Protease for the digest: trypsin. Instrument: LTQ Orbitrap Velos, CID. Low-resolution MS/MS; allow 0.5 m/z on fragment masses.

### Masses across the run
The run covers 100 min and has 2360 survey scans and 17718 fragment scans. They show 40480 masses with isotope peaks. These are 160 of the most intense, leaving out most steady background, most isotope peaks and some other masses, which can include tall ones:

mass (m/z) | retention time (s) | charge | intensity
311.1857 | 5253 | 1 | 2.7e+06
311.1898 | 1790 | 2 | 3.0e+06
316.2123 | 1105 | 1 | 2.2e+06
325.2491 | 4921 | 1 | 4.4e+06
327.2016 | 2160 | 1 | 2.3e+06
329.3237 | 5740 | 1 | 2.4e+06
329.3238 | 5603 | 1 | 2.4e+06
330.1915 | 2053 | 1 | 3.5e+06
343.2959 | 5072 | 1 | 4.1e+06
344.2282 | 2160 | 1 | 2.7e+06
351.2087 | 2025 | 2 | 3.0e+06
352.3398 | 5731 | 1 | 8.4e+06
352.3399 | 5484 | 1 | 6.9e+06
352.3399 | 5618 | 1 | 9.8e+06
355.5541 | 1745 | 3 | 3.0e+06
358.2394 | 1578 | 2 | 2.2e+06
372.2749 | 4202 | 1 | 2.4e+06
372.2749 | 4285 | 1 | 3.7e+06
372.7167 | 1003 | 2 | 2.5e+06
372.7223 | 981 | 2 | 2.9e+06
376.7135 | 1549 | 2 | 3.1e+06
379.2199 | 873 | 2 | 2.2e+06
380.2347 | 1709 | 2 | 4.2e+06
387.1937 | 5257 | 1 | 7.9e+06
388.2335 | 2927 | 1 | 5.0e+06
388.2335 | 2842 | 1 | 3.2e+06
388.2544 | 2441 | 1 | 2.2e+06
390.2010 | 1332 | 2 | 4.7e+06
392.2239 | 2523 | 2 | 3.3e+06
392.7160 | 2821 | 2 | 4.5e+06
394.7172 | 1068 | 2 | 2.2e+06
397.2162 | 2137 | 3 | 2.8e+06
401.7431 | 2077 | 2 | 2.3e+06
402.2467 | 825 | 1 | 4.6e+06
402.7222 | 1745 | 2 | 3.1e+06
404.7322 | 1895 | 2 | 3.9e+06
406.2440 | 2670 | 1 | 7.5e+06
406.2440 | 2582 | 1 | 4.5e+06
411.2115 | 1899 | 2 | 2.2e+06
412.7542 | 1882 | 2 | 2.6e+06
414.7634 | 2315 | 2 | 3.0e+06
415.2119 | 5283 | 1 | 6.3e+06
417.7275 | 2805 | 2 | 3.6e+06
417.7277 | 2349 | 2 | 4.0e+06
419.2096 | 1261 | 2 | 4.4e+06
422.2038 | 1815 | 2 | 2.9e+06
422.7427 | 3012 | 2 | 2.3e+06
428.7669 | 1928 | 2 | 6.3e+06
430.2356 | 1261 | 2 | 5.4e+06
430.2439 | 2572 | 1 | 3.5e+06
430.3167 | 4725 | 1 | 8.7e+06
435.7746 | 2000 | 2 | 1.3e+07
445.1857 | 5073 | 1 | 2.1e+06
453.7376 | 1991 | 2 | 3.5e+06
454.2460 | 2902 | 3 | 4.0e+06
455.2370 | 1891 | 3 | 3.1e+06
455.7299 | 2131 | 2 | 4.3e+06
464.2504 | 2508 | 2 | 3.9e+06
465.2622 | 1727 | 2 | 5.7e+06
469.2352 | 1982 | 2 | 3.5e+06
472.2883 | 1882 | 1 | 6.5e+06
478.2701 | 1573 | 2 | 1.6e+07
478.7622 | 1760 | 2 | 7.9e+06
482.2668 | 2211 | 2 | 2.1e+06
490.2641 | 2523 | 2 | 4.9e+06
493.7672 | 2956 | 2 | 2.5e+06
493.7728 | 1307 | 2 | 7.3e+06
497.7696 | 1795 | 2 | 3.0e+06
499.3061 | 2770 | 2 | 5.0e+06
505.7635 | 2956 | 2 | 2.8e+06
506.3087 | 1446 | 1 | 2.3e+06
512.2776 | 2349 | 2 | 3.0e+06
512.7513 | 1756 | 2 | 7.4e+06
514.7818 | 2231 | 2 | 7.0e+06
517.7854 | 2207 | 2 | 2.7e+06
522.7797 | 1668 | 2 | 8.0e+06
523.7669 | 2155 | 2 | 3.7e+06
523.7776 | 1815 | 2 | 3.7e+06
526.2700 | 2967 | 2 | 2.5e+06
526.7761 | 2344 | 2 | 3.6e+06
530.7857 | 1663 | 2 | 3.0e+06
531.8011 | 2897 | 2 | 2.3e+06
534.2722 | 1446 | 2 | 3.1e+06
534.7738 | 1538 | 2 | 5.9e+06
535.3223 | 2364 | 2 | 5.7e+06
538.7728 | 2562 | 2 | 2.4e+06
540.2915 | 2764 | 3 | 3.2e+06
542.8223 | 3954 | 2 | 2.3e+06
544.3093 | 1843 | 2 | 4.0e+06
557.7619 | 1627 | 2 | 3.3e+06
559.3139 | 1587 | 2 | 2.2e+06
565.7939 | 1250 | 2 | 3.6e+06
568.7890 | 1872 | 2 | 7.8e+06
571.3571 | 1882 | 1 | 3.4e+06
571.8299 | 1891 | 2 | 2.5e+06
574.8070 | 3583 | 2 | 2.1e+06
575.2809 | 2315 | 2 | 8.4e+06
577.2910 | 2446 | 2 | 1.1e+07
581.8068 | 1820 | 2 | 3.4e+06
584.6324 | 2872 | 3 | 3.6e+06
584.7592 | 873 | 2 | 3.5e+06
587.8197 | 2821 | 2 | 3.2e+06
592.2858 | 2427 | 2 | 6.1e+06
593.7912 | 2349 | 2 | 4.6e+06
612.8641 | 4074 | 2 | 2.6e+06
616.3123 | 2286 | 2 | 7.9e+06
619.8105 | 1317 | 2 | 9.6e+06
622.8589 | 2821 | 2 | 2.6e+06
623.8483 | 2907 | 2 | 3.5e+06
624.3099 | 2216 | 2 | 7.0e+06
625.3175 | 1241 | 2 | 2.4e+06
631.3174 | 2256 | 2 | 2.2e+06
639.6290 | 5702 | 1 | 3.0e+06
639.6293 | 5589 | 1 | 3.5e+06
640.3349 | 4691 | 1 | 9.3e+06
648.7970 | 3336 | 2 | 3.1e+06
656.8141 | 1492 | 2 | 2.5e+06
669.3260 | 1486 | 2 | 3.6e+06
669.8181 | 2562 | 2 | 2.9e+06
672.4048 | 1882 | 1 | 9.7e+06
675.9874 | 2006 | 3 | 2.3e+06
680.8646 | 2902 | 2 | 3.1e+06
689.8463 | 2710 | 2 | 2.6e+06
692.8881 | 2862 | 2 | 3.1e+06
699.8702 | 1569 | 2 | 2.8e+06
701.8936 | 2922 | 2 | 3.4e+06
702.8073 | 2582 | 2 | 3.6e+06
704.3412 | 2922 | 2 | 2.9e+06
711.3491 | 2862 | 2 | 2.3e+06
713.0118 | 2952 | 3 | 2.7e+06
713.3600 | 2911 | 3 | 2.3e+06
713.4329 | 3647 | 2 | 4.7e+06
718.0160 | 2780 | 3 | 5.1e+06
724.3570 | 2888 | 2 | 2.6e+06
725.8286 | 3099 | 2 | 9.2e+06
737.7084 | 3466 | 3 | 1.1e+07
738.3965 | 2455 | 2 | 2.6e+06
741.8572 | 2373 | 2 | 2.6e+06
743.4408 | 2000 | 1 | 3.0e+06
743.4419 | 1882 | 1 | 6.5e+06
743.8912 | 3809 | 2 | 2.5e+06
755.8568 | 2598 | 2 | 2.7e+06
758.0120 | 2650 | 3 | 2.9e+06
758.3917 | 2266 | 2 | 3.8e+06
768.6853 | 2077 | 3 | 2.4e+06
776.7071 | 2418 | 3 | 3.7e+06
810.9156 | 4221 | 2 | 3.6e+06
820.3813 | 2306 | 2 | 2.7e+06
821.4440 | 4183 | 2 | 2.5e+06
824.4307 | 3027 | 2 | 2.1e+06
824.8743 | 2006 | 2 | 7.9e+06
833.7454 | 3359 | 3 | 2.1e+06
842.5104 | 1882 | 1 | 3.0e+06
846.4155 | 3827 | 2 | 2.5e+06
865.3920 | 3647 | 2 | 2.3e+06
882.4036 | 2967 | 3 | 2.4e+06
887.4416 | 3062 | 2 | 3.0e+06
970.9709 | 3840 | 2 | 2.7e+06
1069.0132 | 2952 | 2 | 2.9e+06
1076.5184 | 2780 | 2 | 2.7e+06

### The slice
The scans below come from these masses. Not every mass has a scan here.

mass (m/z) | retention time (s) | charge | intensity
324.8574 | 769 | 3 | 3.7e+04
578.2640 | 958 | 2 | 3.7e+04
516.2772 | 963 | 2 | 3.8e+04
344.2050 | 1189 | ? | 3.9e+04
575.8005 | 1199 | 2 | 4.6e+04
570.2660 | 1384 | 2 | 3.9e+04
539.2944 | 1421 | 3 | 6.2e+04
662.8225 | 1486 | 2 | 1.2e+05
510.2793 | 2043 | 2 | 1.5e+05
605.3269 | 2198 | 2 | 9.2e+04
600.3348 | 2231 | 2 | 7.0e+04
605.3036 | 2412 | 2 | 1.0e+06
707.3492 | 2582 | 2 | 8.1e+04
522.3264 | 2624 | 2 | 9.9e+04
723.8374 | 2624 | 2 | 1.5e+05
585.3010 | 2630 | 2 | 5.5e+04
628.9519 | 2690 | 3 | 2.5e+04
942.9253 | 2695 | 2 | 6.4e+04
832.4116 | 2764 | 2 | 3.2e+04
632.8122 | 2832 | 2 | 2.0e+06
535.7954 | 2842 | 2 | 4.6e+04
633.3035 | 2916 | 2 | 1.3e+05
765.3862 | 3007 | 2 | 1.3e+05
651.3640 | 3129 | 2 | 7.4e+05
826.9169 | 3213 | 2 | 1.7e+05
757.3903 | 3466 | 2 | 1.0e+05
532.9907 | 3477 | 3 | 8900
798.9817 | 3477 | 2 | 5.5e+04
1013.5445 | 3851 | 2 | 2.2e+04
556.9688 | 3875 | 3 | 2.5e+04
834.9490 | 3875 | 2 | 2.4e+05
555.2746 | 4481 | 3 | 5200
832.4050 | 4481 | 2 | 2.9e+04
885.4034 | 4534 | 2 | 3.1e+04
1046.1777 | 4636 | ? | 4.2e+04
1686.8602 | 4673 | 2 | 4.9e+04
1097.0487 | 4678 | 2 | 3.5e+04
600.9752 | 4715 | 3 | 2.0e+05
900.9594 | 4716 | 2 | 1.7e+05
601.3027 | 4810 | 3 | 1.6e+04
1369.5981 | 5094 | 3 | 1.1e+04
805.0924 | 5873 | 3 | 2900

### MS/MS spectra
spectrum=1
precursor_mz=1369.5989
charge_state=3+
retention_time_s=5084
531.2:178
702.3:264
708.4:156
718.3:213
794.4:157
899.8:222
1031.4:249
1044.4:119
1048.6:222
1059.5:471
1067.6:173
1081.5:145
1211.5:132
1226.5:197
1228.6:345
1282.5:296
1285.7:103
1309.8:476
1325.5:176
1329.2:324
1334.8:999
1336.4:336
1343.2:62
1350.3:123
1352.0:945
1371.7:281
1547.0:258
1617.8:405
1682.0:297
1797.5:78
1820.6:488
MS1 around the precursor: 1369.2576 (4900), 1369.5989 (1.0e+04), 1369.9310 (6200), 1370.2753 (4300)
Peptide candidates: none found

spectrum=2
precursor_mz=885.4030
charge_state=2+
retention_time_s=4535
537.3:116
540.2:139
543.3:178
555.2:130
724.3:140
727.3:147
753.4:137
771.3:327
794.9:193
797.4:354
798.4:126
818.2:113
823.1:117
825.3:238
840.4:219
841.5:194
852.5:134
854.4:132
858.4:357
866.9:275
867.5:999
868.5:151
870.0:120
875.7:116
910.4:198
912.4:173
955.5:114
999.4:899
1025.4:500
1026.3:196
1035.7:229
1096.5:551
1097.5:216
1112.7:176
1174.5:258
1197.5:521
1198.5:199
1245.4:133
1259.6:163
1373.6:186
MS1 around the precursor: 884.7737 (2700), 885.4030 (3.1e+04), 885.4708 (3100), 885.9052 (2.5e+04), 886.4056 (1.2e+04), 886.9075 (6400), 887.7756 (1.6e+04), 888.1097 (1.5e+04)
Peptide candidates: {"FESFFLSSTQAQQSY": 0.99}
What each peak is: 724.3 y6 | 753.4 b6-H2O | 771.3 b6 | 825.3 y7 | 840.4 b7-H2O | 858.4 b7 | 912.4 y8 | 999.4 y9 | 1112.7 y10 | 1174.5 b10 | 1245.4 b11 | 1259.6 y11 | 1373.6 b12

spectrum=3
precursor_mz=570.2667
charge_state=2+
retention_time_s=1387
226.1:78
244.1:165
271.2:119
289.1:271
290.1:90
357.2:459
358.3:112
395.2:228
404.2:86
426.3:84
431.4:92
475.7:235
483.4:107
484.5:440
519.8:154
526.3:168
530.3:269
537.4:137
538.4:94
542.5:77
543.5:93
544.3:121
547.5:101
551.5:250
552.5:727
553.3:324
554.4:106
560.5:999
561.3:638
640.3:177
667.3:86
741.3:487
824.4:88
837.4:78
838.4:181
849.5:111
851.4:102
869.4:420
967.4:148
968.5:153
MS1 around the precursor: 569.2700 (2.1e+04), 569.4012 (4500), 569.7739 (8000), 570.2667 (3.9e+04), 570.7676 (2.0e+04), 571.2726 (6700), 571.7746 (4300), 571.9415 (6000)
Peptide candidates: {"GNVQTNMGYR": 0.99}
What each peak is: 271.2 b3 | 395.2 y3 | 526.3 y4 | 640.3 y5 | 741.3 y6 | 851.4 y7-H2O | 869.4 y7 | 968.5 y8

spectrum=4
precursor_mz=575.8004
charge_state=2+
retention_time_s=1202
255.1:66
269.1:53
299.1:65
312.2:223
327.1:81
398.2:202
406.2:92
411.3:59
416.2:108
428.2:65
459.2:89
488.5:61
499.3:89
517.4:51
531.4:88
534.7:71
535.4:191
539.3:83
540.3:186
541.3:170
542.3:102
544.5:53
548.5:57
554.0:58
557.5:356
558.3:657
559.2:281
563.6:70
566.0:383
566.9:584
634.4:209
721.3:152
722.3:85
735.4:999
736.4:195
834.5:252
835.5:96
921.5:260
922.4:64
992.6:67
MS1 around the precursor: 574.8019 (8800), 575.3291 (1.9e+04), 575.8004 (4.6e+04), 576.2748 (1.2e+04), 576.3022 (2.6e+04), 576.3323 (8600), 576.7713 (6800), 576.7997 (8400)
Peptide candidates: {"TGASVTVESTAK": 0.99}
What each peak is: 299.1 b4-H2O | 398.2 b5-H2O | 406.2 y4 | 416.2 b5 | 499.3 b6-H2O | 535.4 y5 | 566.9 precursor-H2O 2+ | 634.4 y6 | 735.4 y7 | 736.4 y7 M+1 | 834.5 y8 | 835.5 y8 M+1 | 921.5 y9 | 922.4 y9 M+1 | 992.6 y10

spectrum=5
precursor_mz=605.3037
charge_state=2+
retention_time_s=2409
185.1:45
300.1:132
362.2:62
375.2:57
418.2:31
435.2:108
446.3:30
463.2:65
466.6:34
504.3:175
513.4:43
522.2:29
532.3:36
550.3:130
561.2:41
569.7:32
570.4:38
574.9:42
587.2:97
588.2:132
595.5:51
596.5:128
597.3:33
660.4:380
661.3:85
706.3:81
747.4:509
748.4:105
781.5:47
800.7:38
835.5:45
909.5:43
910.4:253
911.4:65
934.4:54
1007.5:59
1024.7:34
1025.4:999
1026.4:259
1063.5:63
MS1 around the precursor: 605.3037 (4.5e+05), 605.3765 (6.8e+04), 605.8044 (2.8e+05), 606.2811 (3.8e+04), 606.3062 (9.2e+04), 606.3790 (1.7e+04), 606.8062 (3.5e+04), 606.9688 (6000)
Peptide candidates: {"AIDYSGVEVEK": 0.99}
What each peak is: 185.1 b2 | 300.1 b3 | 375.2 y3 | 435.2 a4 | 463.2 b4 | 504.3 y4 | 513.4 y9 2+ | 522.2 a5 | 532.3 b5-H2O | 550.3 b5 | 569.7 y10 2+ | 596.5 precursor-H2O 2+ | 660.4 y6 | 661.3 y6 M+1 | 706.3 b7 | 747.4 y7 | 748.4 y7 M+1 | 835.5 b8 | 910.4 y8 | 911.4 y8 M+1 | 934.4 b9 | 1007.5 y9-H2O | 1025.4 y9 | 1026.4 y9 M+1 | 1063.5 b10

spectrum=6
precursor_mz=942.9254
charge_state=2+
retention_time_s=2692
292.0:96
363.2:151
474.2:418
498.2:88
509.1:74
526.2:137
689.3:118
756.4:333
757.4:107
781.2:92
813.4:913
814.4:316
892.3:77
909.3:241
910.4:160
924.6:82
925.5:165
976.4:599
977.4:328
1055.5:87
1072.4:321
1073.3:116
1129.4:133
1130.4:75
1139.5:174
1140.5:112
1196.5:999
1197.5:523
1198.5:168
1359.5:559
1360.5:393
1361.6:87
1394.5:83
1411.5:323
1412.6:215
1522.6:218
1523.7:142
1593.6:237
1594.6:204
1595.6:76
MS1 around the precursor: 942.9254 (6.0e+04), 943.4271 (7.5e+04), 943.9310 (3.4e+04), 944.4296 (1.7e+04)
Peptide candidates: {"YQAYYGYYGPNAPETK": 0.99}
What each peak is: 292.0 b2 | 363.2 b3 | 474.2 y4 | 498.2 a4 | 509.1 b4-NH3 | 526.2 b4 | 689.3 b5 | 756.4 y7 | 757.4 y7 M+1 | 813.4 y8 | 814.4 y8 M+1 | 892.3 b7-NH3 | 909.3 b7 | 910.4 b7 M+1 | 976.4 y9 | 977.4 y9 M+1 | 1072.4 b8 | 1073.3 b8 M+1 | 1129.4 b9 | 1130.4 b9 M+1 | 1139.5 y10 | 1140.5 y10 M+1 | 1196.5 y11 | 1197.5 y11 M+1 | 1359.5 y12 | 1360.5 y12 M+1 | 1394.5 b12-NH3 | 1411.5 b12 | 1412.6 b12 M+1 | 1522.6 y13 | 1523.7 y13 M+1 | 1593.6 y14 | 1594.6 y14 M+1

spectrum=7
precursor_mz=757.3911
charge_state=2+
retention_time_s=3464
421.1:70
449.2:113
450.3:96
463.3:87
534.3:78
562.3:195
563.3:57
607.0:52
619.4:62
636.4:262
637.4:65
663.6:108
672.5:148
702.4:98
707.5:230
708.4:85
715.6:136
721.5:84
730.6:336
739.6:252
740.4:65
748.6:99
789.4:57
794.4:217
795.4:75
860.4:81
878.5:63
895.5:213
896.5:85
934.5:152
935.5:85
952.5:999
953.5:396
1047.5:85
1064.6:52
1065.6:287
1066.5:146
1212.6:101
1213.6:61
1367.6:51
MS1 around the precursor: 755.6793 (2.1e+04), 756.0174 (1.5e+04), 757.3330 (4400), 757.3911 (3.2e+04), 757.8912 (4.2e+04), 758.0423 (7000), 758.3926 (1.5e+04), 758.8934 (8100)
Peptide candidates: {"VAMFIGTSAGEGFVK": 0.99}
What each peak is: 421.1 a4 | 449.2 b4 | 450.3 y4 | 534.3 a5 | 562.3 b5 | 563.3 b5 M+1 | 607.0 y12 2+ | 636.4 y6 | 637.4 y6 M+1 | 663.6 y13-H2O 2+ | 672.5 y13 2+ | 702.4 b7-H2O | 707.5 y7 | 708.4 y7 M+1 | 748.6 precursor-H2O 2+ | 789.4 b8-H2O | 794.4 y8 | 795.4 y8 M+1 | 860.4 b9-H2O | 895.5 y9 | 896.5 y9 M+1 | 934.5 y10-H2O | 952.5 y10 | 953.5 y10 M+1 | 1047.5 y11-H2O | 1064.6 b11 | 1065.6 y11 | 1066.5 y11 M+1 | 1212.6 y12 | 1213.6 y12 M+1 | 1367.6 b14

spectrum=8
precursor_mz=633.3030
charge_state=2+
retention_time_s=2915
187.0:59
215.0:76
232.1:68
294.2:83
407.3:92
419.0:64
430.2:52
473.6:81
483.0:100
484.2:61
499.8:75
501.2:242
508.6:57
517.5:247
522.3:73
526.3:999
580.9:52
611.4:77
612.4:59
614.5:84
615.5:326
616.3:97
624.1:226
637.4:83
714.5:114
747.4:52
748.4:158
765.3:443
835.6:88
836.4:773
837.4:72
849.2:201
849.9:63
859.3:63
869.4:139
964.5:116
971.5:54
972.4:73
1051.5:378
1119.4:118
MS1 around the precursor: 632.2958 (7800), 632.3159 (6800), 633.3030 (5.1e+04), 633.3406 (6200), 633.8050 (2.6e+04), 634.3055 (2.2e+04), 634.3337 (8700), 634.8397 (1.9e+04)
Peptide candidates: {"DVSQAQN[Deamidated]DLFK": 0.98}
What each peak is: 187.0 a2 | 215.0 b2 | 294.2 y2 | 407.3 y3 | 430.2 b4 | 483.0 y8 2+ | 501.2 b5 | 522.3 y4 | 526.3 y9 2+ | 611.4 b6-H2O | 624.1 precursor-H2O 2+ | 637.4 y5 | 747.4 y6-H2O | 748.4 y6-NH3 | 765.3 y6 | 836.4 y7 | 837.4 y7 M+1 | 859.3 b8 | 964.5 y8 | 972.4 b9 | 1051.5 y9 | 1119.4 b10

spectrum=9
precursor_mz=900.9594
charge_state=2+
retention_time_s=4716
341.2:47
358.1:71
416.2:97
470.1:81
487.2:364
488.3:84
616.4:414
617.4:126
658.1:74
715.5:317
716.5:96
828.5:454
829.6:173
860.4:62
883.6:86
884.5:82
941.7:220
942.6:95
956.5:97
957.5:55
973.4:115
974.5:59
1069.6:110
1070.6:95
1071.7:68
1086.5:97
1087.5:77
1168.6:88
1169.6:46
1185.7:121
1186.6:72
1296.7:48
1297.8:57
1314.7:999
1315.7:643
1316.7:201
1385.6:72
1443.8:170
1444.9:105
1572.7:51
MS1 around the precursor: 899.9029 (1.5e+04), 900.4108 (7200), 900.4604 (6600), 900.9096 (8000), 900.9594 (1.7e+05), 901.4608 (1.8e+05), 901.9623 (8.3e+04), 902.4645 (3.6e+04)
Peptide candidates: {"NNEEPFEILVEAIQR": 0.99}
What each peak is: 341.2 b3-NH3 | 358.1 b3 | 416.2 y3 | 470.1 b4-NH3 | 487.2 b4 or y4 | 616.4 y5 | 617.4 y5 M+1 | 658.1 y11 2+ | 715.5 y6 | 716.5 y6 M+1 | 828.5 y7 | 829.6 y7 M+1 | 860.4 b7 | 941.7 y8 | 942.6 y8 M+1 | 956.5 b8-NH3 | 957.5 b8-NH3 M+1 | 973.4 b8 | 974.5 b8 M+1 | 1069.6 b9-NH3 | 1086.5 b9 | 1087.5 b9 M+1 | 1168.6 b10-NH3 | 1169.6 b10-NH3 M+1 | 1185.7 b10 | 1186.6 b10 M+1 | 1314.7 y11 | 1315.7 y11 M+1 | 1385.6 b12 | 1443.8 y12 | 1444.9 y12 M+1 | 1572.7 y13

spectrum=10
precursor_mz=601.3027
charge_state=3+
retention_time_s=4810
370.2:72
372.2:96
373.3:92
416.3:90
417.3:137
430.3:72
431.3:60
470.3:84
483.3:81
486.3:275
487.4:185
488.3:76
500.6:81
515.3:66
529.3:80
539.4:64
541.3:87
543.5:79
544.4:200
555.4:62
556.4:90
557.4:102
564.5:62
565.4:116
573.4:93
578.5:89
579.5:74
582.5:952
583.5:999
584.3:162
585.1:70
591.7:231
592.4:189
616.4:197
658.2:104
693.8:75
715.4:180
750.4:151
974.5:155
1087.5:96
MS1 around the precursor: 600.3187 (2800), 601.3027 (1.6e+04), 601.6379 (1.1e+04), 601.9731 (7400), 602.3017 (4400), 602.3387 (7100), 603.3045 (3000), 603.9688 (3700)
Peptide candidates: {"N[Deamidated]NEEPFEILVEAIQR": 0.45, "NN[Deamidated]EEPFEILVEAIQR": 0.45, "anything else": 0.10}
The fragments leave the site open.
What each peak is for the first candidate: 416.3 y3 | 470.3 y4-NH3 | 544.4 b9 2+ | 616.4 y5 | 658.2 y11 2+ or b11 2+ | 693.8 b12 2+ | 715.4 y6 | 750.4 b13 2+ | 974.5 b8 | 1087.5 b9

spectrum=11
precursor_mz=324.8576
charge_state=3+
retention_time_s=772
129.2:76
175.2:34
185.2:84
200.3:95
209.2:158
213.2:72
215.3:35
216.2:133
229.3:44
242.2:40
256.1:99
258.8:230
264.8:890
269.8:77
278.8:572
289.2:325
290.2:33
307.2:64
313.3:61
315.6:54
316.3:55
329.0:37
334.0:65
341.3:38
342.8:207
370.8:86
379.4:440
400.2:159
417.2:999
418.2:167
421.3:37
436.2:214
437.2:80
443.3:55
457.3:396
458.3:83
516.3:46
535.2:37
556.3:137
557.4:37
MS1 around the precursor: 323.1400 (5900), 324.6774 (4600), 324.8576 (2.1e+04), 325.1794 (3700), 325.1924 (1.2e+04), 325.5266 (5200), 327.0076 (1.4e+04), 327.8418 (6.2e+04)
Peptide candidates: {"LKSAGVNQR": 0.75, "anything else": 0.25}
What each peak is: 175.2 y1 | 209.2 y3 2+ | 229.3 b5 2+ | 242.2 b2 | 258.8 y4 2+ | 278.8 b6 2+ | 417.2 y3 | 418.2 y3 M+1 | 457.3 b5 | 458.3 b5 M+1 | 516.3 y4 | 556.3 b6 | 557.4 b6 M+1

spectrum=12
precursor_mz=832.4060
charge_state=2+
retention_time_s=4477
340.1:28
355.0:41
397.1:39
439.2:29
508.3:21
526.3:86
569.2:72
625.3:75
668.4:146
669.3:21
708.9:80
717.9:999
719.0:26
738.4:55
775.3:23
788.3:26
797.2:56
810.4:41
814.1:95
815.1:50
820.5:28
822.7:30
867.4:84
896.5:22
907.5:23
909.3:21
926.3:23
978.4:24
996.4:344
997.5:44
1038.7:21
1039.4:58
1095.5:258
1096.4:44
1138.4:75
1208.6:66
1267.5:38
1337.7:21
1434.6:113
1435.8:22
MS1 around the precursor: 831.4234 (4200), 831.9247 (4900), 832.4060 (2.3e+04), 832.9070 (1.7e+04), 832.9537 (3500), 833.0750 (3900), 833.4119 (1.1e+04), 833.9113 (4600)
Peptide candidates: {"NDPELVEEIVESYK": 0.99}
What each peak is: 397.1 y3 | 439.2 b4-NH3 | 508.3 y4-H2O | 526.3 y4 | 569.2 b5 | 625.3 y5 | 668.4 b6 | 708.9 y12-H2O 2+ | 717.9 y12 2+ | 738.4 y6 | 775.3 y13 2+ | 797.2 b7 | 867.4 y7 | 909.3 b8-NH3 | 926.3 b8 | 978.4 y8-H2O | 996.4 y8 | 997.5 y8 M+1 | 1039.4 b9 | 1095.5 y9 | 1096.4 y9 M+1 | 1138.4 b10 | 1208.6 y10 | 1267.5 b11 | 1434.6 y12

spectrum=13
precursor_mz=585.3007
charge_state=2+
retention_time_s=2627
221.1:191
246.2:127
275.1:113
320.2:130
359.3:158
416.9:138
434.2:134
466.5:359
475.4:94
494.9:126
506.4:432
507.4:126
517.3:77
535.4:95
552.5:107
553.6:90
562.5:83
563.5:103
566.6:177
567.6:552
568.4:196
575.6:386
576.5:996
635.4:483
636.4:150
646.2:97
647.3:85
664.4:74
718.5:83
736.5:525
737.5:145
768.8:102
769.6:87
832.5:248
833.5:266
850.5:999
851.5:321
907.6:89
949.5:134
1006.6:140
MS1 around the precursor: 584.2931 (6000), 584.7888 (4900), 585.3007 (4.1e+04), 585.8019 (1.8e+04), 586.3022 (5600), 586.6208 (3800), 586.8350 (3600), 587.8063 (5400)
Peptide candidates: {"YGVNTEFIAR": 0.99}
What each peak is: 221.1 b2 | 246.2 y2 | 320.2 b3 | 359.3 y3 | 416.9 y7-H2O 2+ | 434.2 b4 | 475.4 y8 2+ | 494.9 y9-H2O 2+ | 506.4 y4 | 507.4 y4 M+1 | 517.3 b5-H2O | 535.4 b5 | 576.5 precursor-H2O 2+ | 635.4 y5 | 636.4 y5 M+1 | 646.2 b6-H2O | 664.4 b6 | 736.5 y6 | 737.5 y6 M+1 | 832.5 y7-H2O | 833.5 y7-NH3 | 850.5 y7 | 851.5 y7 M+1 | 949.5 y8 | 1006.6 y9

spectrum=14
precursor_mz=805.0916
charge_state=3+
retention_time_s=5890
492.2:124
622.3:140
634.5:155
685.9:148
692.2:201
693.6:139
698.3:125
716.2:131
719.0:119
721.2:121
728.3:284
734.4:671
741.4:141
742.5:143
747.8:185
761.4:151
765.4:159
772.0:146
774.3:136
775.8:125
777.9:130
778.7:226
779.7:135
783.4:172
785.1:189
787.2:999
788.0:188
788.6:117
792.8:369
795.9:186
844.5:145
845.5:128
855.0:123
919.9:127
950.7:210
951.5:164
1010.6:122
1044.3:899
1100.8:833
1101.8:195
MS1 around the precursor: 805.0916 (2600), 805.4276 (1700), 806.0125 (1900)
Peptide candidates: no reliable match

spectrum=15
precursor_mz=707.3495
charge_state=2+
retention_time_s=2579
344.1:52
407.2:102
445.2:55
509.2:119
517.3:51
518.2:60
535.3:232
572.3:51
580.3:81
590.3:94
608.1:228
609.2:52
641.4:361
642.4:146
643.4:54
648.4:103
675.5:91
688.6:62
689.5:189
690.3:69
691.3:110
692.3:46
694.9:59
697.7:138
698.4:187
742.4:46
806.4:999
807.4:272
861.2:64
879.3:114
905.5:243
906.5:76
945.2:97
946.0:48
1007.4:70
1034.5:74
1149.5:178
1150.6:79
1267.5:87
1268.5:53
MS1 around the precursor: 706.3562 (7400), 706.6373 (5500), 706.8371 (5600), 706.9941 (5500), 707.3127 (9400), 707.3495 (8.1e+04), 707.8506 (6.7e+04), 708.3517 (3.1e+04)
Peptide candidates: {"YTDEVTGLQM[Oxidation]IK": 0.99}
What each peak is: 407.2 y3 | 509.2 b4 | 517.3 y4-H2O | 518.2 y4-NH3 | 535.3 y4 | 580.3 a5 | 590.3 b5-H2O | 608.1 b5 | 609.2 b5 M+1 | 648.4 y5 | 691.3 b6-H2O | 692.3 b6-H2O M+1 | 698.4 precursor-H2O 2+ | 806.4 y7 | 807.4 y7 M+1 | 861.2 b8-H2O | 879.3 b8 | 905.5 y8 | 906.5 y8 M+1 | 1007.4 b9 | 1034.5 y9 | 1149.5 y10 | 1150.6 y10 M+1 | 1267.5 b11 | 1268.5 b11 M+1

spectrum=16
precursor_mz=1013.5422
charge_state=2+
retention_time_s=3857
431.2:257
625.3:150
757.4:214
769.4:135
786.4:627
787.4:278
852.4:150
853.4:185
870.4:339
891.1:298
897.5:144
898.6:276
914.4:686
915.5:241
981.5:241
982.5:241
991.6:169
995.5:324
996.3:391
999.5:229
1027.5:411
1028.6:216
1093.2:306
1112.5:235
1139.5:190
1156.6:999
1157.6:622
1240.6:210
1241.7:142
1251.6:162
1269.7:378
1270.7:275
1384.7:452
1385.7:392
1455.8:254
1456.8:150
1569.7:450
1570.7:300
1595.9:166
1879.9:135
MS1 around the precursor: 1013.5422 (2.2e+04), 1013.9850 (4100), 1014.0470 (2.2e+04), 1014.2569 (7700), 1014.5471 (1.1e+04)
Peptide candidates: {"TELINADIELQNQINAVK": 0.99}
What each peak is: 431.2 y4 | 625.3 b6-NH3 | 757.4 b7 | 769.4 y7-NH3 | 786.4 y7 | 787.4 y7 M+1 | 852.4 b8-H2O | 853.4 b8-NH3 | 870.4 b8 | 897.5 y8-NH3 | 898.6 y16 2+ | 914.4 y8 | 915.5 y8 M+1 | 981.5 b9-H2O | 999.5 b9 | 1027.5 y9 | 1028.6 y9 M+1 | 1112.5 b10 | 1139.5 y10-NH3 | 1156.6 y10 | 1157.6 y10 M+1 | 1240.6 b11 | 1241.7 b11 M+1 | 1251.6 y11-H2O | 1269.7 y11 | 1270.7 y11 M+1 | 1384.7 y12 | 1385.7 y12 M+1 | 1455.8 y13 | 1456.8 y13 M+1 | 1569.7 y14 | 1570.7 y14 M+1 | 1595.9 b14 | 1879.9 b17

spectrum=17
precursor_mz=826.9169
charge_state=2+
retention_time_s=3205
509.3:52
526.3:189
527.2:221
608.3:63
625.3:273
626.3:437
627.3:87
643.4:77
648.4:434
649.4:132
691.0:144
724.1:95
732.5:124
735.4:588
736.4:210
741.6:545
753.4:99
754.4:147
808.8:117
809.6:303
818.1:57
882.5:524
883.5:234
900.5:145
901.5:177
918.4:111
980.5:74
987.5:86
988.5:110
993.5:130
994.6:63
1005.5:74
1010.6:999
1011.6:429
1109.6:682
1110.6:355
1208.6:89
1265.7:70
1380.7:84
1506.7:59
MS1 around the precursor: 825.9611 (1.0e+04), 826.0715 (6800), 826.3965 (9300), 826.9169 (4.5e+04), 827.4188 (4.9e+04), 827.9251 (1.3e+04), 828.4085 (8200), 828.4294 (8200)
Peptide candidates: {"GNTN[Deamidated]GVVQFSPQYIK": 0.98}
What each peak is: 526.3 b6-H2O | 527.2 b6-NH3 | 625.3 b7-H2O | 626.3 b7-NH3 | 627.3 b7-NH3 M+1 | 643.4 b7 | 648.4 y5 | 649.4 y5 M+1 | 691.0 y12 2+ | 732.5 y13-H2O 2+ | 735.4 y6 | 736.4 y6 M+1 | 741.6 y13 2+ | 753.4 b8-H2O | 754.4 b8-NH3 | 818.1 precursor-H2O 2+ | 882.5 y7 | 883.5 y7 M+1 | 900.5 b9-H2O | 901.5 b9-NH3 | 918.4 b9 | 987.5 b10-H2O | 988.5 b10-NH3 | 993.5 y8-NH3 | 994.6 y8-NH3 M+1 | 1005.5 b10 | 1010.6 y8 | 1011.6 y8 M+1 | 1109.6 y9 | 1110.6 y9 M+1 | 1208.6 y10 | 1265.7 y11 | 1380.7 y12 | 1506.7 b14

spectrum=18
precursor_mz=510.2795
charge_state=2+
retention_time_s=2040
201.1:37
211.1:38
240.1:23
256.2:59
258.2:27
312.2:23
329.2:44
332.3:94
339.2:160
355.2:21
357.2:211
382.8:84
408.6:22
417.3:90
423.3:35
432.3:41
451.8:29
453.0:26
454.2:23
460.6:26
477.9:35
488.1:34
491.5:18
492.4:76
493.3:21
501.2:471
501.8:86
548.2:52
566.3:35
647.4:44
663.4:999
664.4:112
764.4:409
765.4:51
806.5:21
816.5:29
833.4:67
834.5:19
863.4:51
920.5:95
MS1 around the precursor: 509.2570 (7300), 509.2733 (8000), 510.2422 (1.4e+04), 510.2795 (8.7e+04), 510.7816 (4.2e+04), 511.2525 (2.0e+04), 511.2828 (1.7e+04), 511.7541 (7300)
Peptide candidates: {"VGVTPGSAFGK": 0.99}
What each peak is: 256.2 b3 | 329.2 a4 | 332.3 y7 2+ | 339.2 b4-H2O | 357.2 b4 | 382.8 y8 2+ | 432.3 y9 2+ | 501.2 precursor-H2O 2+ | 548.2 y6-H2O | 566.3 y6 | 663.4 y7 | 664.4 y7 M+1 | 764.4 y8 | 765.4 y8 M+1 | 816.5 b9 | 863.4 y9 | 920.5 y10

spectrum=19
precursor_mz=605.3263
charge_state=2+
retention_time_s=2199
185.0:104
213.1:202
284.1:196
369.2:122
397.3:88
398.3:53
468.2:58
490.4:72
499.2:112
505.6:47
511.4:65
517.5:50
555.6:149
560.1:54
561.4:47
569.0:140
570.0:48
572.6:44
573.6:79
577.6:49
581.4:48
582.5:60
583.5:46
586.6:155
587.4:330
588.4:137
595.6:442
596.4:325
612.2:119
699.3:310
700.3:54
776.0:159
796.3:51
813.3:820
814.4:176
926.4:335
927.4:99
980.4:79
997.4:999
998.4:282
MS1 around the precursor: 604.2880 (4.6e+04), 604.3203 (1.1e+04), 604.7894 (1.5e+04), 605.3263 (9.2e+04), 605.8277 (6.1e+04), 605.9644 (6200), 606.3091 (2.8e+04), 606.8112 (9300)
Peptide candidates: {"VLAINSGSSSFK": 0.99}
What each peak is: 185.0 a2 | 213.1 b2 | 284.1 b3 | 369.2 a4 | 397.3 b4 | 468.2 y4 | 490.4 y10-H2O 2+ | 499.2 y10 2+ | 511.4 b5 | 555.6 y11 2+ | 581.4 b6-NH3 | 612.2 y6 | 699.3 y7 | 700.3 y7 M+1 | 796.3 y8-NH3 | 813.3 y8 | 814.4 y8 M+1 | 926.4 y9 | 927.4 y9 M+1 | 980.4 y10-NH3 | 997.4 y10 | 998.4 y10 M+1

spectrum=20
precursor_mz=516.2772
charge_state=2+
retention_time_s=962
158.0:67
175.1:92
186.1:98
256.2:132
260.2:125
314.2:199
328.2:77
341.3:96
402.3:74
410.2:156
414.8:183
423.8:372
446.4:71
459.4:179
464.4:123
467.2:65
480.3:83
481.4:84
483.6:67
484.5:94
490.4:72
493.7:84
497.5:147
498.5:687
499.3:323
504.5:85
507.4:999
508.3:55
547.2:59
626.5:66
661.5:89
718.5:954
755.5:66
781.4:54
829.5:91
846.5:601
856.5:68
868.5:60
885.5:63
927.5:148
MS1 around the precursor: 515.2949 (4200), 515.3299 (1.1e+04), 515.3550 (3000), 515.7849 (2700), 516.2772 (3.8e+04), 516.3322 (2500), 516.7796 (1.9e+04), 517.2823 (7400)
Peptide candidates: {"NAQGNTSVIK": 0.99}
What each peak is: 158.0 a2 | 186.1 b2 | 260.2 y2 | 314.2 b3 | 341.3 y3-H2O | 414.8 y8-H2O 2+ | 423.8 y8 2+ | 446.4 y4 | 459.4 y9 2+ | 467.2 b5-H2O | 507.4 precursor-H2O 2+ | 547.2 y5 | 661.5 y6 | 718.5 y7 | 755.5 b8-NH3 | 829.5 y8-NH3 | 846.5 y8 | 868.5 b9-NH3 | 885.5 b9

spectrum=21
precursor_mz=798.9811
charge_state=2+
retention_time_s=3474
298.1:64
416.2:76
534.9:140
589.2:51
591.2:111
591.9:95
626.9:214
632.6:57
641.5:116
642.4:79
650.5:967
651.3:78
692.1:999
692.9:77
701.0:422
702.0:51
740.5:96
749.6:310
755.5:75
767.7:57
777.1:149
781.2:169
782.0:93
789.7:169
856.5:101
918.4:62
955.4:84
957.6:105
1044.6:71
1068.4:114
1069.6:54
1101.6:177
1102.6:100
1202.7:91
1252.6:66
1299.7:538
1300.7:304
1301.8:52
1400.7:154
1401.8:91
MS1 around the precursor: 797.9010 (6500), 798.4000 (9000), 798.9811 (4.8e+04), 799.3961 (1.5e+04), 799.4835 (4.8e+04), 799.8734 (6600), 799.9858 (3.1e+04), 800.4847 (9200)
Peptide candidates: {"VPTPTGSTTILIAVVK": 0.99}
What each peak is: 298.1 b3 | 416.2 y4 | 641.5 y13-H2O 2+ | 642.4 y6 | 650.5 y13 2+ | 692.1 y14-H2O 2+ | 701.0 y14 2+ | 740.5 y15-H2O 2+ | 749.6 y15 2+ | 755.5 y7 | 789.7 precursor-H2O 2+ | 856.5 y8 | 955.4 b10 | 957.6 y9 | 1044.6 y10 | 1068.4 b11 | 1069.6 b11 M+1 | 1101.6 y11 | 1102.6 y11 M+1 | 1202.7 y12 | 1252.6 b13 | 1299.7 y13 | 1300.7 y13 M+1 | 1400.7 y14 | 1401.8 y14 M+1

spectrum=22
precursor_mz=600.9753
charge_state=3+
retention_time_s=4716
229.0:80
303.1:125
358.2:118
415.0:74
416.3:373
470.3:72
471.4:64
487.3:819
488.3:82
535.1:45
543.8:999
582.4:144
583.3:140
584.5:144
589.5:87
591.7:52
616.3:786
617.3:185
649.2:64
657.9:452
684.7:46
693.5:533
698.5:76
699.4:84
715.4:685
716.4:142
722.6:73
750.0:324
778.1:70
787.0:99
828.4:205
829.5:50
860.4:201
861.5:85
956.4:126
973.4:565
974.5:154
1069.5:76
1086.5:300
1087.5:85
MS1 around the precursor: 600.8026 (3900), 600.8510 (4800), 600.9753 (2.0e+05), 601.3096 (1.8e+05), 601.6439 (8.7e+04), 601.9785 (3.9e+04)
The same neutral mass as scan 9, at another charge and at about the same time. The peaks in common include scan 9's b7, b8, b9, y3, y5, y6 and y7.
Peptide candidates: {"NNEEPFEILVEAIQR": 0.99}
What each peak is: 229.0 b2 | 303.1 y2 | 358.2 b3 or y6 2+ | 415.0 y7 2+ | 416.3 y3 | 487.3 y4 | 488.3 y4 M+1 | 543.8 b9 2+ | 584.5 b10-H2O 2+ | 616.3 y5 | 617.3 y5 M+1 | 657.9 y11 2+ or b11 2+ | 693.5 b12 2+ | 698.5 y6-NH3 | 715.4 y6 | 716.4 y6 M+1 | 722.6 y12 2+ | 750.0 b13 2+ | 778.1 y13-H2O 2+ | 787.0 y13 2+ | 828.4 y7 | 829.5 y7 M+1 | 860.4 b7 | 861.5 b7 M+1 | 956.4 b8-NH3 | 973.4 b8 | 974.5 b8 M+1 | 1069.5 b9-NH3 | 1086.5 b9 | 1087.5 b9 M+1

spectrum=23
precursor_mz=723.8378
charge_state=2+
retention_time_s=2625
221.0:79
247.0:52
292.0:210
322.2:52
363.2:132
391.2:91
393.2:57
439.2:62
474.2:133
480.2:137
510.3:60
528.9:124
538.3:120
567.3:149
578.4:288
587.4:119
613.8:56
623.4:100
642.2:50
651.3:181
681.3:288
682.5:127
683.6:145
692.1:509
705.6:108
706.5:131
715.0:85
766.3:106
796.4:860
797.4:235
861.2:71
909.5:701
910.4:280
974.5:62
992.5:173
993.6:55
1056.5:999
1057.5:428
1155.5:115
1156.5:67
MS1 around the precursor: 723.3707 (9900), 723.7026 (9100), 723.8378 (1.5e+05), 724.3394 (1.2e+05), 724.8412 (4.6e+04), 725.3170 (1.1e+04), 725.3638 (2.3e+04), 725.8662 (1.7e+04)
Peptide candidates: {"YGAVM[Oxidation]IDNSSAFR": 0.99}
What each peak is: 221.0 b2 | 292.0 b3 | 322.2 y2 | 363.2 a4 | 391.2 b4 | 393.2 y3 | 480.2 y4 | 510.3 a5 | 528.9 y9 2+ | 538.3 b5 | 567.3 y5 | 578.4 y10 2+ | 613.8 y11 2+ | 642.2 y12 2+ | 651.3 b6 | 681.3 y6 | 682.5 y6 M+1 | 715.0 precursor-H2O 2+ | 766.3 b7 | 796.4 y7 | 797.4 y7 M+1 | 909.5 y8 | 910.4 y8 M+1 | 1056.5 y9 | 1057.5 y9 M+1 | 1155.5 y10 | 1156.5 y10 M+1

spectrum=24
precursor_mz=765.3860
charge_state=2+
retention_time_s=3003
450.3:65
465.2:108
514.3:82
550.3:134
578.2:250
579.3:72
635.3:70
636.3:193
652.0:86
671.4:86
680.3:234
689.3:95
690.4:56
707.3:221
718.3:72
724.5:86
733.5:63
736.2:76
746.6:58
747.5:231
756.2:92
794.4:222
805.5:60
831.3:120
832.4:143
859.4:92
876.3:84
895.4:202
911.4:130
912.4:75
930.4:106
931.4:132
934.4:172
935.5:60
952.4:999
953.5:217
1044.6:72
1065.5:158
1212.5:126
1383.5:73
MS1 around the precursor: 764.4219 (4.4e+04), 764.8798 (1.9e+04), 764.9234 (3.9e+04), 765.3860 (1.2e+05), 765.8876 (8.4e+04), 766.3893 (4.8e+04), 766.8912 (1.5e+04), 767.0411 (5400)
Relative to scan 7, the neutral mass is about 15.99 Da heavier. Shared peaks include that scan's y4, y6, y7, y8, y9, y10, y11 and y12. Moved by the same mass, divided by the ion's charge: scan 7's b4 to 465.2, b5 to 578.2, b14 to 1383.5, y13 2+ to 680.3.
Peptide candidates: {"VAM[Oxidation]FIGTSAGEGFVK": 0.99}
What each peak is: 450.3 y4 | 465.2 b4 | 550.3 a5 | 578.2 b5 | 579.3 y5 | 635.3 b6 | 636.3 y6 | 671.4 y13-H2O 2+ | 680.3 y13 2+ | 689.3 y7-H2O | 707.3 y7 | 718.3 b7-H2O | 736.2 b7 | 756.2 precursor-H2O 2+ | 794.4 y8 | 805.5 b8-H2O | 876.3 b9-H2O | 895.4 y9 | 934.4 y10-H2O | 935.5 y10-H2O M+1 | 952.4 y10 | 953.5 y10 M+1 | 1065.5 y11 | 1212.5 y12 | 1383.5 b14

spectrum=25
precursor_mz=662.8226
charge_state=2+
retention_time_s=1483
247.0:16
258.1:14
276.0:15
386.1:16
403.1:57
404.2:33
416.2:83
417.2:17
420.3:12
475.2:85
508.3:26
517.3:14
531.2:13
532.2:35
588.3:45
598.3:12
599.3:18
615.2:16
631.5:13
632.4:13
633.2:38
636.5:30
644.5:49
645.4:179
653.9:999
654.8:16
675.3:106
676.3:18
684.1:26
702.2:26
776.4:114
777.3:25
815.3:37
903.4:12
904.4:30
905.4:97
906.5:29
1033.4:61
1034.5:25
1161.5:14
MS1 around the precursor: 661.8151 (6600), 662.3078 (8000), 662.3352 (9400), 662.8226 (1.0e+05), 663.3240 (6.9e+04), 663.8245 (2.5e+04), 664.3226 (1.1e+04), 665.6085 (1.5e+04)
Peptide candidates: {"QYQETSLAQEK": 0.99}
What each peak is: 403.1 b3-NH3 | 475.2 y4 | 508.3 y9-H2O 2+ | 531.2 b4-H2O | 532.2 b4-NH3 | 588.3 y5 | 633.2 b5-NH3 | 653.9 precursor-H2O 2+ | 675.3 y6 | 676.3 y6 M+1 | 776.4 y7 | 777.3 y7 M+1 | 904.4 b8-NH3 | 905.4 y8 | 906.5 y8 M+1 | 1033.4 y9 | 1034.5 y9 M+1 | 1161.5 b10-NH3

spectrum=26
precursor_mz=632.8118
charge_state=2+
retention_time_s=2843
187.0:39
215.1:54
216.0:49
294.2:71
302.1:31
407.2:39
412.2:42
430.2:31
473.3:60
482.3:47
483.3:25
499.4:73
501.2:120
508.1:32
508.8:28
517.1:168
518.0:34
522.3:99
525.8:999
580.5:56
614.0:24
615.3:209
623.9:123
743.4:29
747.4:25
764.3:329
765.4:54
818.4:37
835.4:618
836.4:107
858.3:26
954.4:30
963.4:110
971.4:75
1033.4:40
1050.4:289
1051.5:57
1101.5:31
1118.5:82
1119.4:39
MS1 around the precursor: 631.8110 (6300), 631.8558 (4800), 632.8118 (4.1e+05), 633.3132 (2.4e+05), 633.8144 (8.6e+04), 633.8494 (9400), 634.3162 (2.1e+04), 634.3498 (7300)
Against scan 8, the neutral mass is about 0.98 Da lighter. The peaks in common include that scan's b2, b4, b5, y2, y3, y4 and y9 2+.
Peptide candidates: {"DVSQAQNDLFK": 0.99}
What each peak is: 187.0 a2 | 215.1 b2 | 294.2 y2 | 302.1 b3 | 407.2 y3 | 412.2 b4-H2O | 430.2 b4 | 482.3 y8 2+ | 501.2 b5 | 522.3 y4 | 525.8 y9 2+ | 623.9 precursor-H2O 2+ | 743.4 b7 | 747.4 y6-NH3 | 764.3 y6 | 765.4 y6 M+1 | 818.4 y7-NH3 | 835.4 y7 | 836.4 y7 M+1 | 858.3 b8 | 954.4 b9-NH3 | 963.4 y8 | 971.4 b9 | 1033.4 y9-NH3 | 1050.4 y9 | 1051.5 y9 M+1 | 1101.5 b10-NH3 | 1118.5 b10 | 1119.4 b10 M+1

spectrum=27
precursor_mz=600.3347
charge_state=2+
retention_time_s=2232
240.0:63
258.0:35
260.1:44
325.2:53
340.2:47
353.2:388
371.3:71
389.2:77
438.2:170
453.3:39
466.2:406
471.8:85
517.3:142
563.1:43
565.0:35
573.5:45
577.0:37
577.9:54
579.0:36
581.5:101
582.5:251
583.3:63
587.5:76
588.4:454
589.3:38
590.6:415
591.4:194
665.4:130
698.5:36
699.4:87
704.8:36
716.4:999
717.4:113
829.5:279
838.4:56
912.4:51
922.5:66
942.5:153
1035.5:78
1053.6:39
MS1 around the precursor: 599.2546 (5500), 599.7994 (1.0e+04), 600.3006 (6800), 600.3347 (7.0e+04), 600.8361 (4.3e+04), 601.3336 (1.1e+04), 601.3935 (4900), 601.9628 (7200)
Peptide candidates: {"EQLIQAQEIK": 0.99}
What each peak is: 240.0 b2-H2O | 258.0 b2 | 260.1 y2 | 353.2 b3-H2O | 389.2 y3 | 466.2 b4-H2O | 471.8 y8 2+ | 517.3 y4 | 588.4 y5 | 589.3 y5 M+1 | 665.4 b6-H2O | 698.5 y6-H2O | 699.4 y6-NH3 | 716.4 y6 | 717.4 y6 M+1 | 829.5 y7 | 912.4 a8 | 922.5 b8-H2O | 942.5 y8 | 1035.5 b9-H2O

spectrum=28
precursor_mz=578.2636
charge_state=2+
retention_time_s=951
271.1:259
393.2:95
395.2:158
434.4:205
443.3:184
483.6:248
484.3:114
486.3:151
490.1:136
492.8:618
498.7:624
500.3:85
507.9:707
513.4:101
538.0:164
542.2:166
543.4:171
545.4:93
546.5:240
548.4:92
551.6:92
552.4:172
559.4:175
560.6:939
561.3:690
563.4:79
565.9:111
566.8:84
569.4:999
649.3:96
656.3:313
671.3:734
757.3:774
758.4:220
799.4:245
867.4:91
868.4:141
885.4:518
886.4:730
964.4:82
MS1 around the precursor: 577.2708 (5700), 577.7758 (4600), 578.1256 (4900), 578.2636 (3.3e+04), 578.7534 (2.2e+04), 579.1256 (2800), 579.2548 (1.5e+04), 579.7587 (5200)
Relative to scan 3, the neutral mass is about 15.99 Da heavier. Recurring here: that scan's b3 and y3. Shifted by that mass: scan 3's y4 to 542.2, y5 to 656.3, y6 to 757.3, y7 to 885.4.
Peptide candidates: {"GNVQTNM[Oxidation]GYR": 0.99}
What each peak is: 271.1 b3 | 395.2 y3 | 443.3 y7 2+ | 492.8 y8 2+ | 500.3 b5 | 542.2 y4 | 569.4 precursor-H2O 2+ | 656.3 y5 | 757.3 y6 | 758.4 y6 M+1 | 867.4 y7-H2O | 868.4 y7-NH3 | 885.4 y7 | 964.4 b9-NH3

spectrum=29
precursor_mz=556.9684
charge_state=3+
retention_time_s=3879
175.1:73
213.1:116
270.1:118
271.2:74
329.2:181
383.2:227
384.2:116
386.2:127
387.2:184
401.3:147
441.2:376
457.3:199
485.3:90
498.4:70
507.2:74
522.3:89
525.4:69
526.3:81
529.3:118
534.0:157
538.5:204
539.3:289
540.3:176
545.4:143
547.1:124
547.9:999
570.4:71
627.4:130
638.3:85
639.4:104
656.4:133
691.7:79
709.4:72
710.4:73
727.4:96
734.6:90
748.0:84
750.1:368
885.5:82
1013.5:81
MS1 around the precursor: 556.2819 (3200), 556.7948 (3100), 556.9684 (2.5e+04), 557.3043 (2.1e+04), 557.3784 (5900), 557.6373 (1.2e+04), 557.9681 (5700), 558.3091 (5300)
Peptide candidates: {"QLDEGLAGDNVGVLLR": 0.90}
What each peak is: 175.1 y1 | 270.1 y2-H2O | 329.2 a3 or y6 2+ | 401.3 y3 | 441.2 b9-H2O 2+ | 525.4 b5-H2O | 526.3 b5-NH3 | 539.3 y5-H2O | 547.9 b11-H2O 2+ | 638.3 b6-H2O | 639.4 b6-NH3 or y6-NH3 | 656.4 y6 or b6 | 691.7 b14 2+ | 709.4 b7-H2O | 710.4 b7-NH3 | 727.4 b7 | 748.0 b15 2+ | 885.5 y8 | 1013.5 b10

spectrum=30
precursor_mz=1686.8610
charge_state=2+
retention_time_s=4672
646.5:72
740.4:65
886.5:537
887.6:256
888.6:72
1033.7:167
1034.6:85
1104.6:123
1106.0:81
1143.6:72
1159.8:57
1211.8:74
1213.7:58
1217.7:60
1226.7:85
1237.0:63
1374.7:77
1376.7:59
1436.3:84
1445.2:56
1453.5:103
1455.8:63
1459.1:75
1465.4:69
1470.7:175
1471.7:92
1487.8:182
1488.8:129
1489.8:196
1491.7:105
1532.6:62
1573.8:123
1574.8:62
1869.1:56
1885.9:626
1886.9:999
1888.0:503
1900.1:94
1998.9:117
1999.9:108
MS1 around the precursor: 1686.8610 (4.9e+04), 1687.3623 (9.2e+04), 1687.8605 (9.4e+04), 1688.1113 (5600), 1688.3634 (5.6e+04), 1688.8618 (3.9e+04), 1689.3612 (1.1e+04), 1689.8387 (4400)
Peptide candidates: {"NFLAGSQDNVISQIPSQVQELAFPGSAQAVEK": 0.90}
What each peak is: 886.5 y9 | 887.6 y9 M+1 | 1033.7 y10 | 1034.6 y10 M+1 | 1104.6 y11 | 1213.7 y23 2+ | 1217.7 y12 | 1374.7 b13 | 1470.7 b14-NH3 | 1471.7 b14-NH3 M+1 | 1487.8 b14 | 1488.8 b14 M+1 | 1573.8 y15 | 1574.8 y15 M+1 | 1869.1 y18-NH3 | 1885.9 y18 | 1998.9 y19 or a19

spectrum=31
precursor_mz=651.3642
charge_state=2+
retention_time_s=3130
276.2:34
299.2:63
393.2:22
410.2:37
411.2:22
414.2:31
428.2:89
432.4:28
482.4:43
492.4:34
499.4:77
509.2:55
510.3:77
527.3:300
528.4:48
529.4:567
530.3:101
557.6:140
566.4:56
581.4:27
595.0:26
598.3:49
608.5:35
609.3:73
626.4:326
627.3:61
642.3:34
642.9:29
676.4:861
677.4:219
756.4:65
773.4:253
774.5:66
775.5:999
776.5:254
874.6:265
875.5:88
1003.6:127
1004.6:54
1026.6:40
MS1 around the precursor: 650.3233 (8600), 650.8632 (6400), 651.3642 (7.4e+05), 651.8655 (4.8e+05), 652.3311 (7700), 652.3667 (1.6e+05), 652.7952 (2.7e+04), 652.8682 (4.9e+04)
Peptide candidates: {"LGQEVVFPGVTR": 0.99}
What each peak is: 276.2 y2 | 299.2 b3 | 410.2 b4-H2O | 414.2 y4-H2O | 428.2 b4 | 432.4 y4 | 499.4 a5 | 509.2 b5-H2O | 510.3 b5-NH3 | 527.3 b5 | 528.4 b5 M+1 | 529.4 y5 | 530.3 y5 M+1 | 557.6 y10-H2O 2+ | 566.4 y10 2+ | 595.0 y11 2+ | 608.5 b6-H2O | 609.3 b6-NH3 | 626.4 b6 | 627.3 b6 M+1 | 676.4 y6 | 677.4 y6 M+1 | 756.4 b7-NH3 | 773.4 b7 | 774.5 b7 M+1 | 775.5 y7 | 776.5 y7 M+1 | 874.6 y8 | 875.5 y8 M+1 | 1003.6 y9 | 1004.6 y9 M+1 | 1026.6 b10

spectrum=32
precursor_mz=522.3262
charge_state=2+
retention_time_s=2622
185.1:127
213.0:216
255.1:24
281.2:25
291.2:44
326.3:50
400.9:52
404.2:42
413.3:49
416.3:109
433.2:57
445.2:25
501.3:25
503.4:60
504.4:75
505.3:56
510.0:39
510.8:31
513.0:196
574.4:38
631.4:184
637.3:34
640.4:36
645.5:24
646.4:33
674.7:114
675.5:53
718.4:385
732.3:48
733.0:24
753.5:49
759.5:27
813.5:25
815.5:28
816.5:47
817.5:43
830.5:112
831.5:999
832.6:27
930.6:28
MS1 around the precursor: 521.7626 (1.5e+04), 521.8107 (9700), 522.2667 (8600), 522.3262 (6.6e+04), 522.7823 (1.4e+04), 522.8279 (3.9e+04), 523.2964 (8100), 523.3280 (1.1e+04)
Peptide candidates: not identified

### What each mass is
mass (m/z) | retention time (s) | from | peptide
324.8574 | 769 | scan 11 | LKSAGVNQR (uncertain)
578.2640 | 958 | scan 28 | GNVQTNM[Oxidation]GYR
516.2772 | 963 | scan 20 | NAQGNTSVIK
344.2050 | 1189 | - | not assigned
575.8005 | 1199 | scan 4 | TGASVTVESTAK
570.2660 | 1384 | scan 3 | GNVQTNMGYR
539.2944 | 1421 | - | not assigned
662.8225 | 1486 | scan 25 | QYQETSLAQEK
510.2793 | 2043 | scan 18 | VGVTPGSAFGK
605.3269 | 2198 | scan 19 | VLAINSGSSSFK
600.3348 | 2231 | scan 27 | EQLIQAQEIK
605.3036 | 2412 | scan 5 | AIDYSGVEVEK
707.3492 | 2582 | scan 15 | YTDEVTGLQM[Oxidation]IK
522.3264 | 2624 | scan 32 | not assigned
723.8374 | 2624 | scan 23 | YGAVM[Oxidation]IDNSSAFR
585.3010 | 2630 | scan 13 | YGVNTEFIAR
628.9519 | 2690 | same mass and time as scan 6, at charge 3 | YQAYYGYYGPNAPETK
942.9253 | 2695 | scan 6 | YQAYYGYYGPNAPETK
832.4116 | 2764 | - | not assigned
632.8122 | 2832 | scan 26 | DVSQAQNDLFK
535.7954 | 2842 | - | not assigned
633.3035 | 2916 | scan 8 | DVSQAQN[Deamidated]DLFK
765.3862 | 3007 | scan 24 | VAM[Oxidation]FIGTSAGEGFVK
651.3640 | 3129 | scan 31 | LGQEVVFPGVTR
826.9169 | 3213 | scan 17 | GNTN[Deamidated]GVVQFSPQYIK
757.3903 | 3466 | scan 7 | VAMFIGTSAGEGFVK
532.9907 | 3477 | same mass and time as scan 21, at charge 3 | VPTPTGSTTILIAVVK
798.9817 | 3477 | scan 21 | VPTPTGSTTILIAVVK
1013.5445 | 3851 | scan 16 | TELINADIELQNQINAVK
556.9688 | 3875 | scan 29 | QLDEGLAGDNVGVLLR
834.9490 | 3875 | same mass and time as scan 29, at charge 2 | QLDEGLAGDNVGVLLR
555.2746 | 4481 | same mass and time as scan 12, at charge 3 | NDPELVEEIVESYK
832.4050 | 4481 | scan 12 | NDPELVEEIVESYK
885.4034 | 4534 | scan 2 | FESFFLSSTQAQQSY
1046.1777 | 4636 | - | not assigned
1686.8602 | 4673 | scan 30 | NFLAGSQDNVISQIPSQVQELAFPGSAQAVEK
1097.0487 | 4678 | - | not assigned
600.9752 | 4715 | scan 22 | NNEEPFEILVEAIQR
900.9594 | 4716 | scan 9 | NNEEPFEILVEAIQR
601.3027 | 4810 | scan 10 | N[Deamidated]NEEPFEILVEAIQR (site uncertain)
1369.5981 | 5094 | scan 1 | not assigned
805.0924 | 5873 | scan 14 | not assigned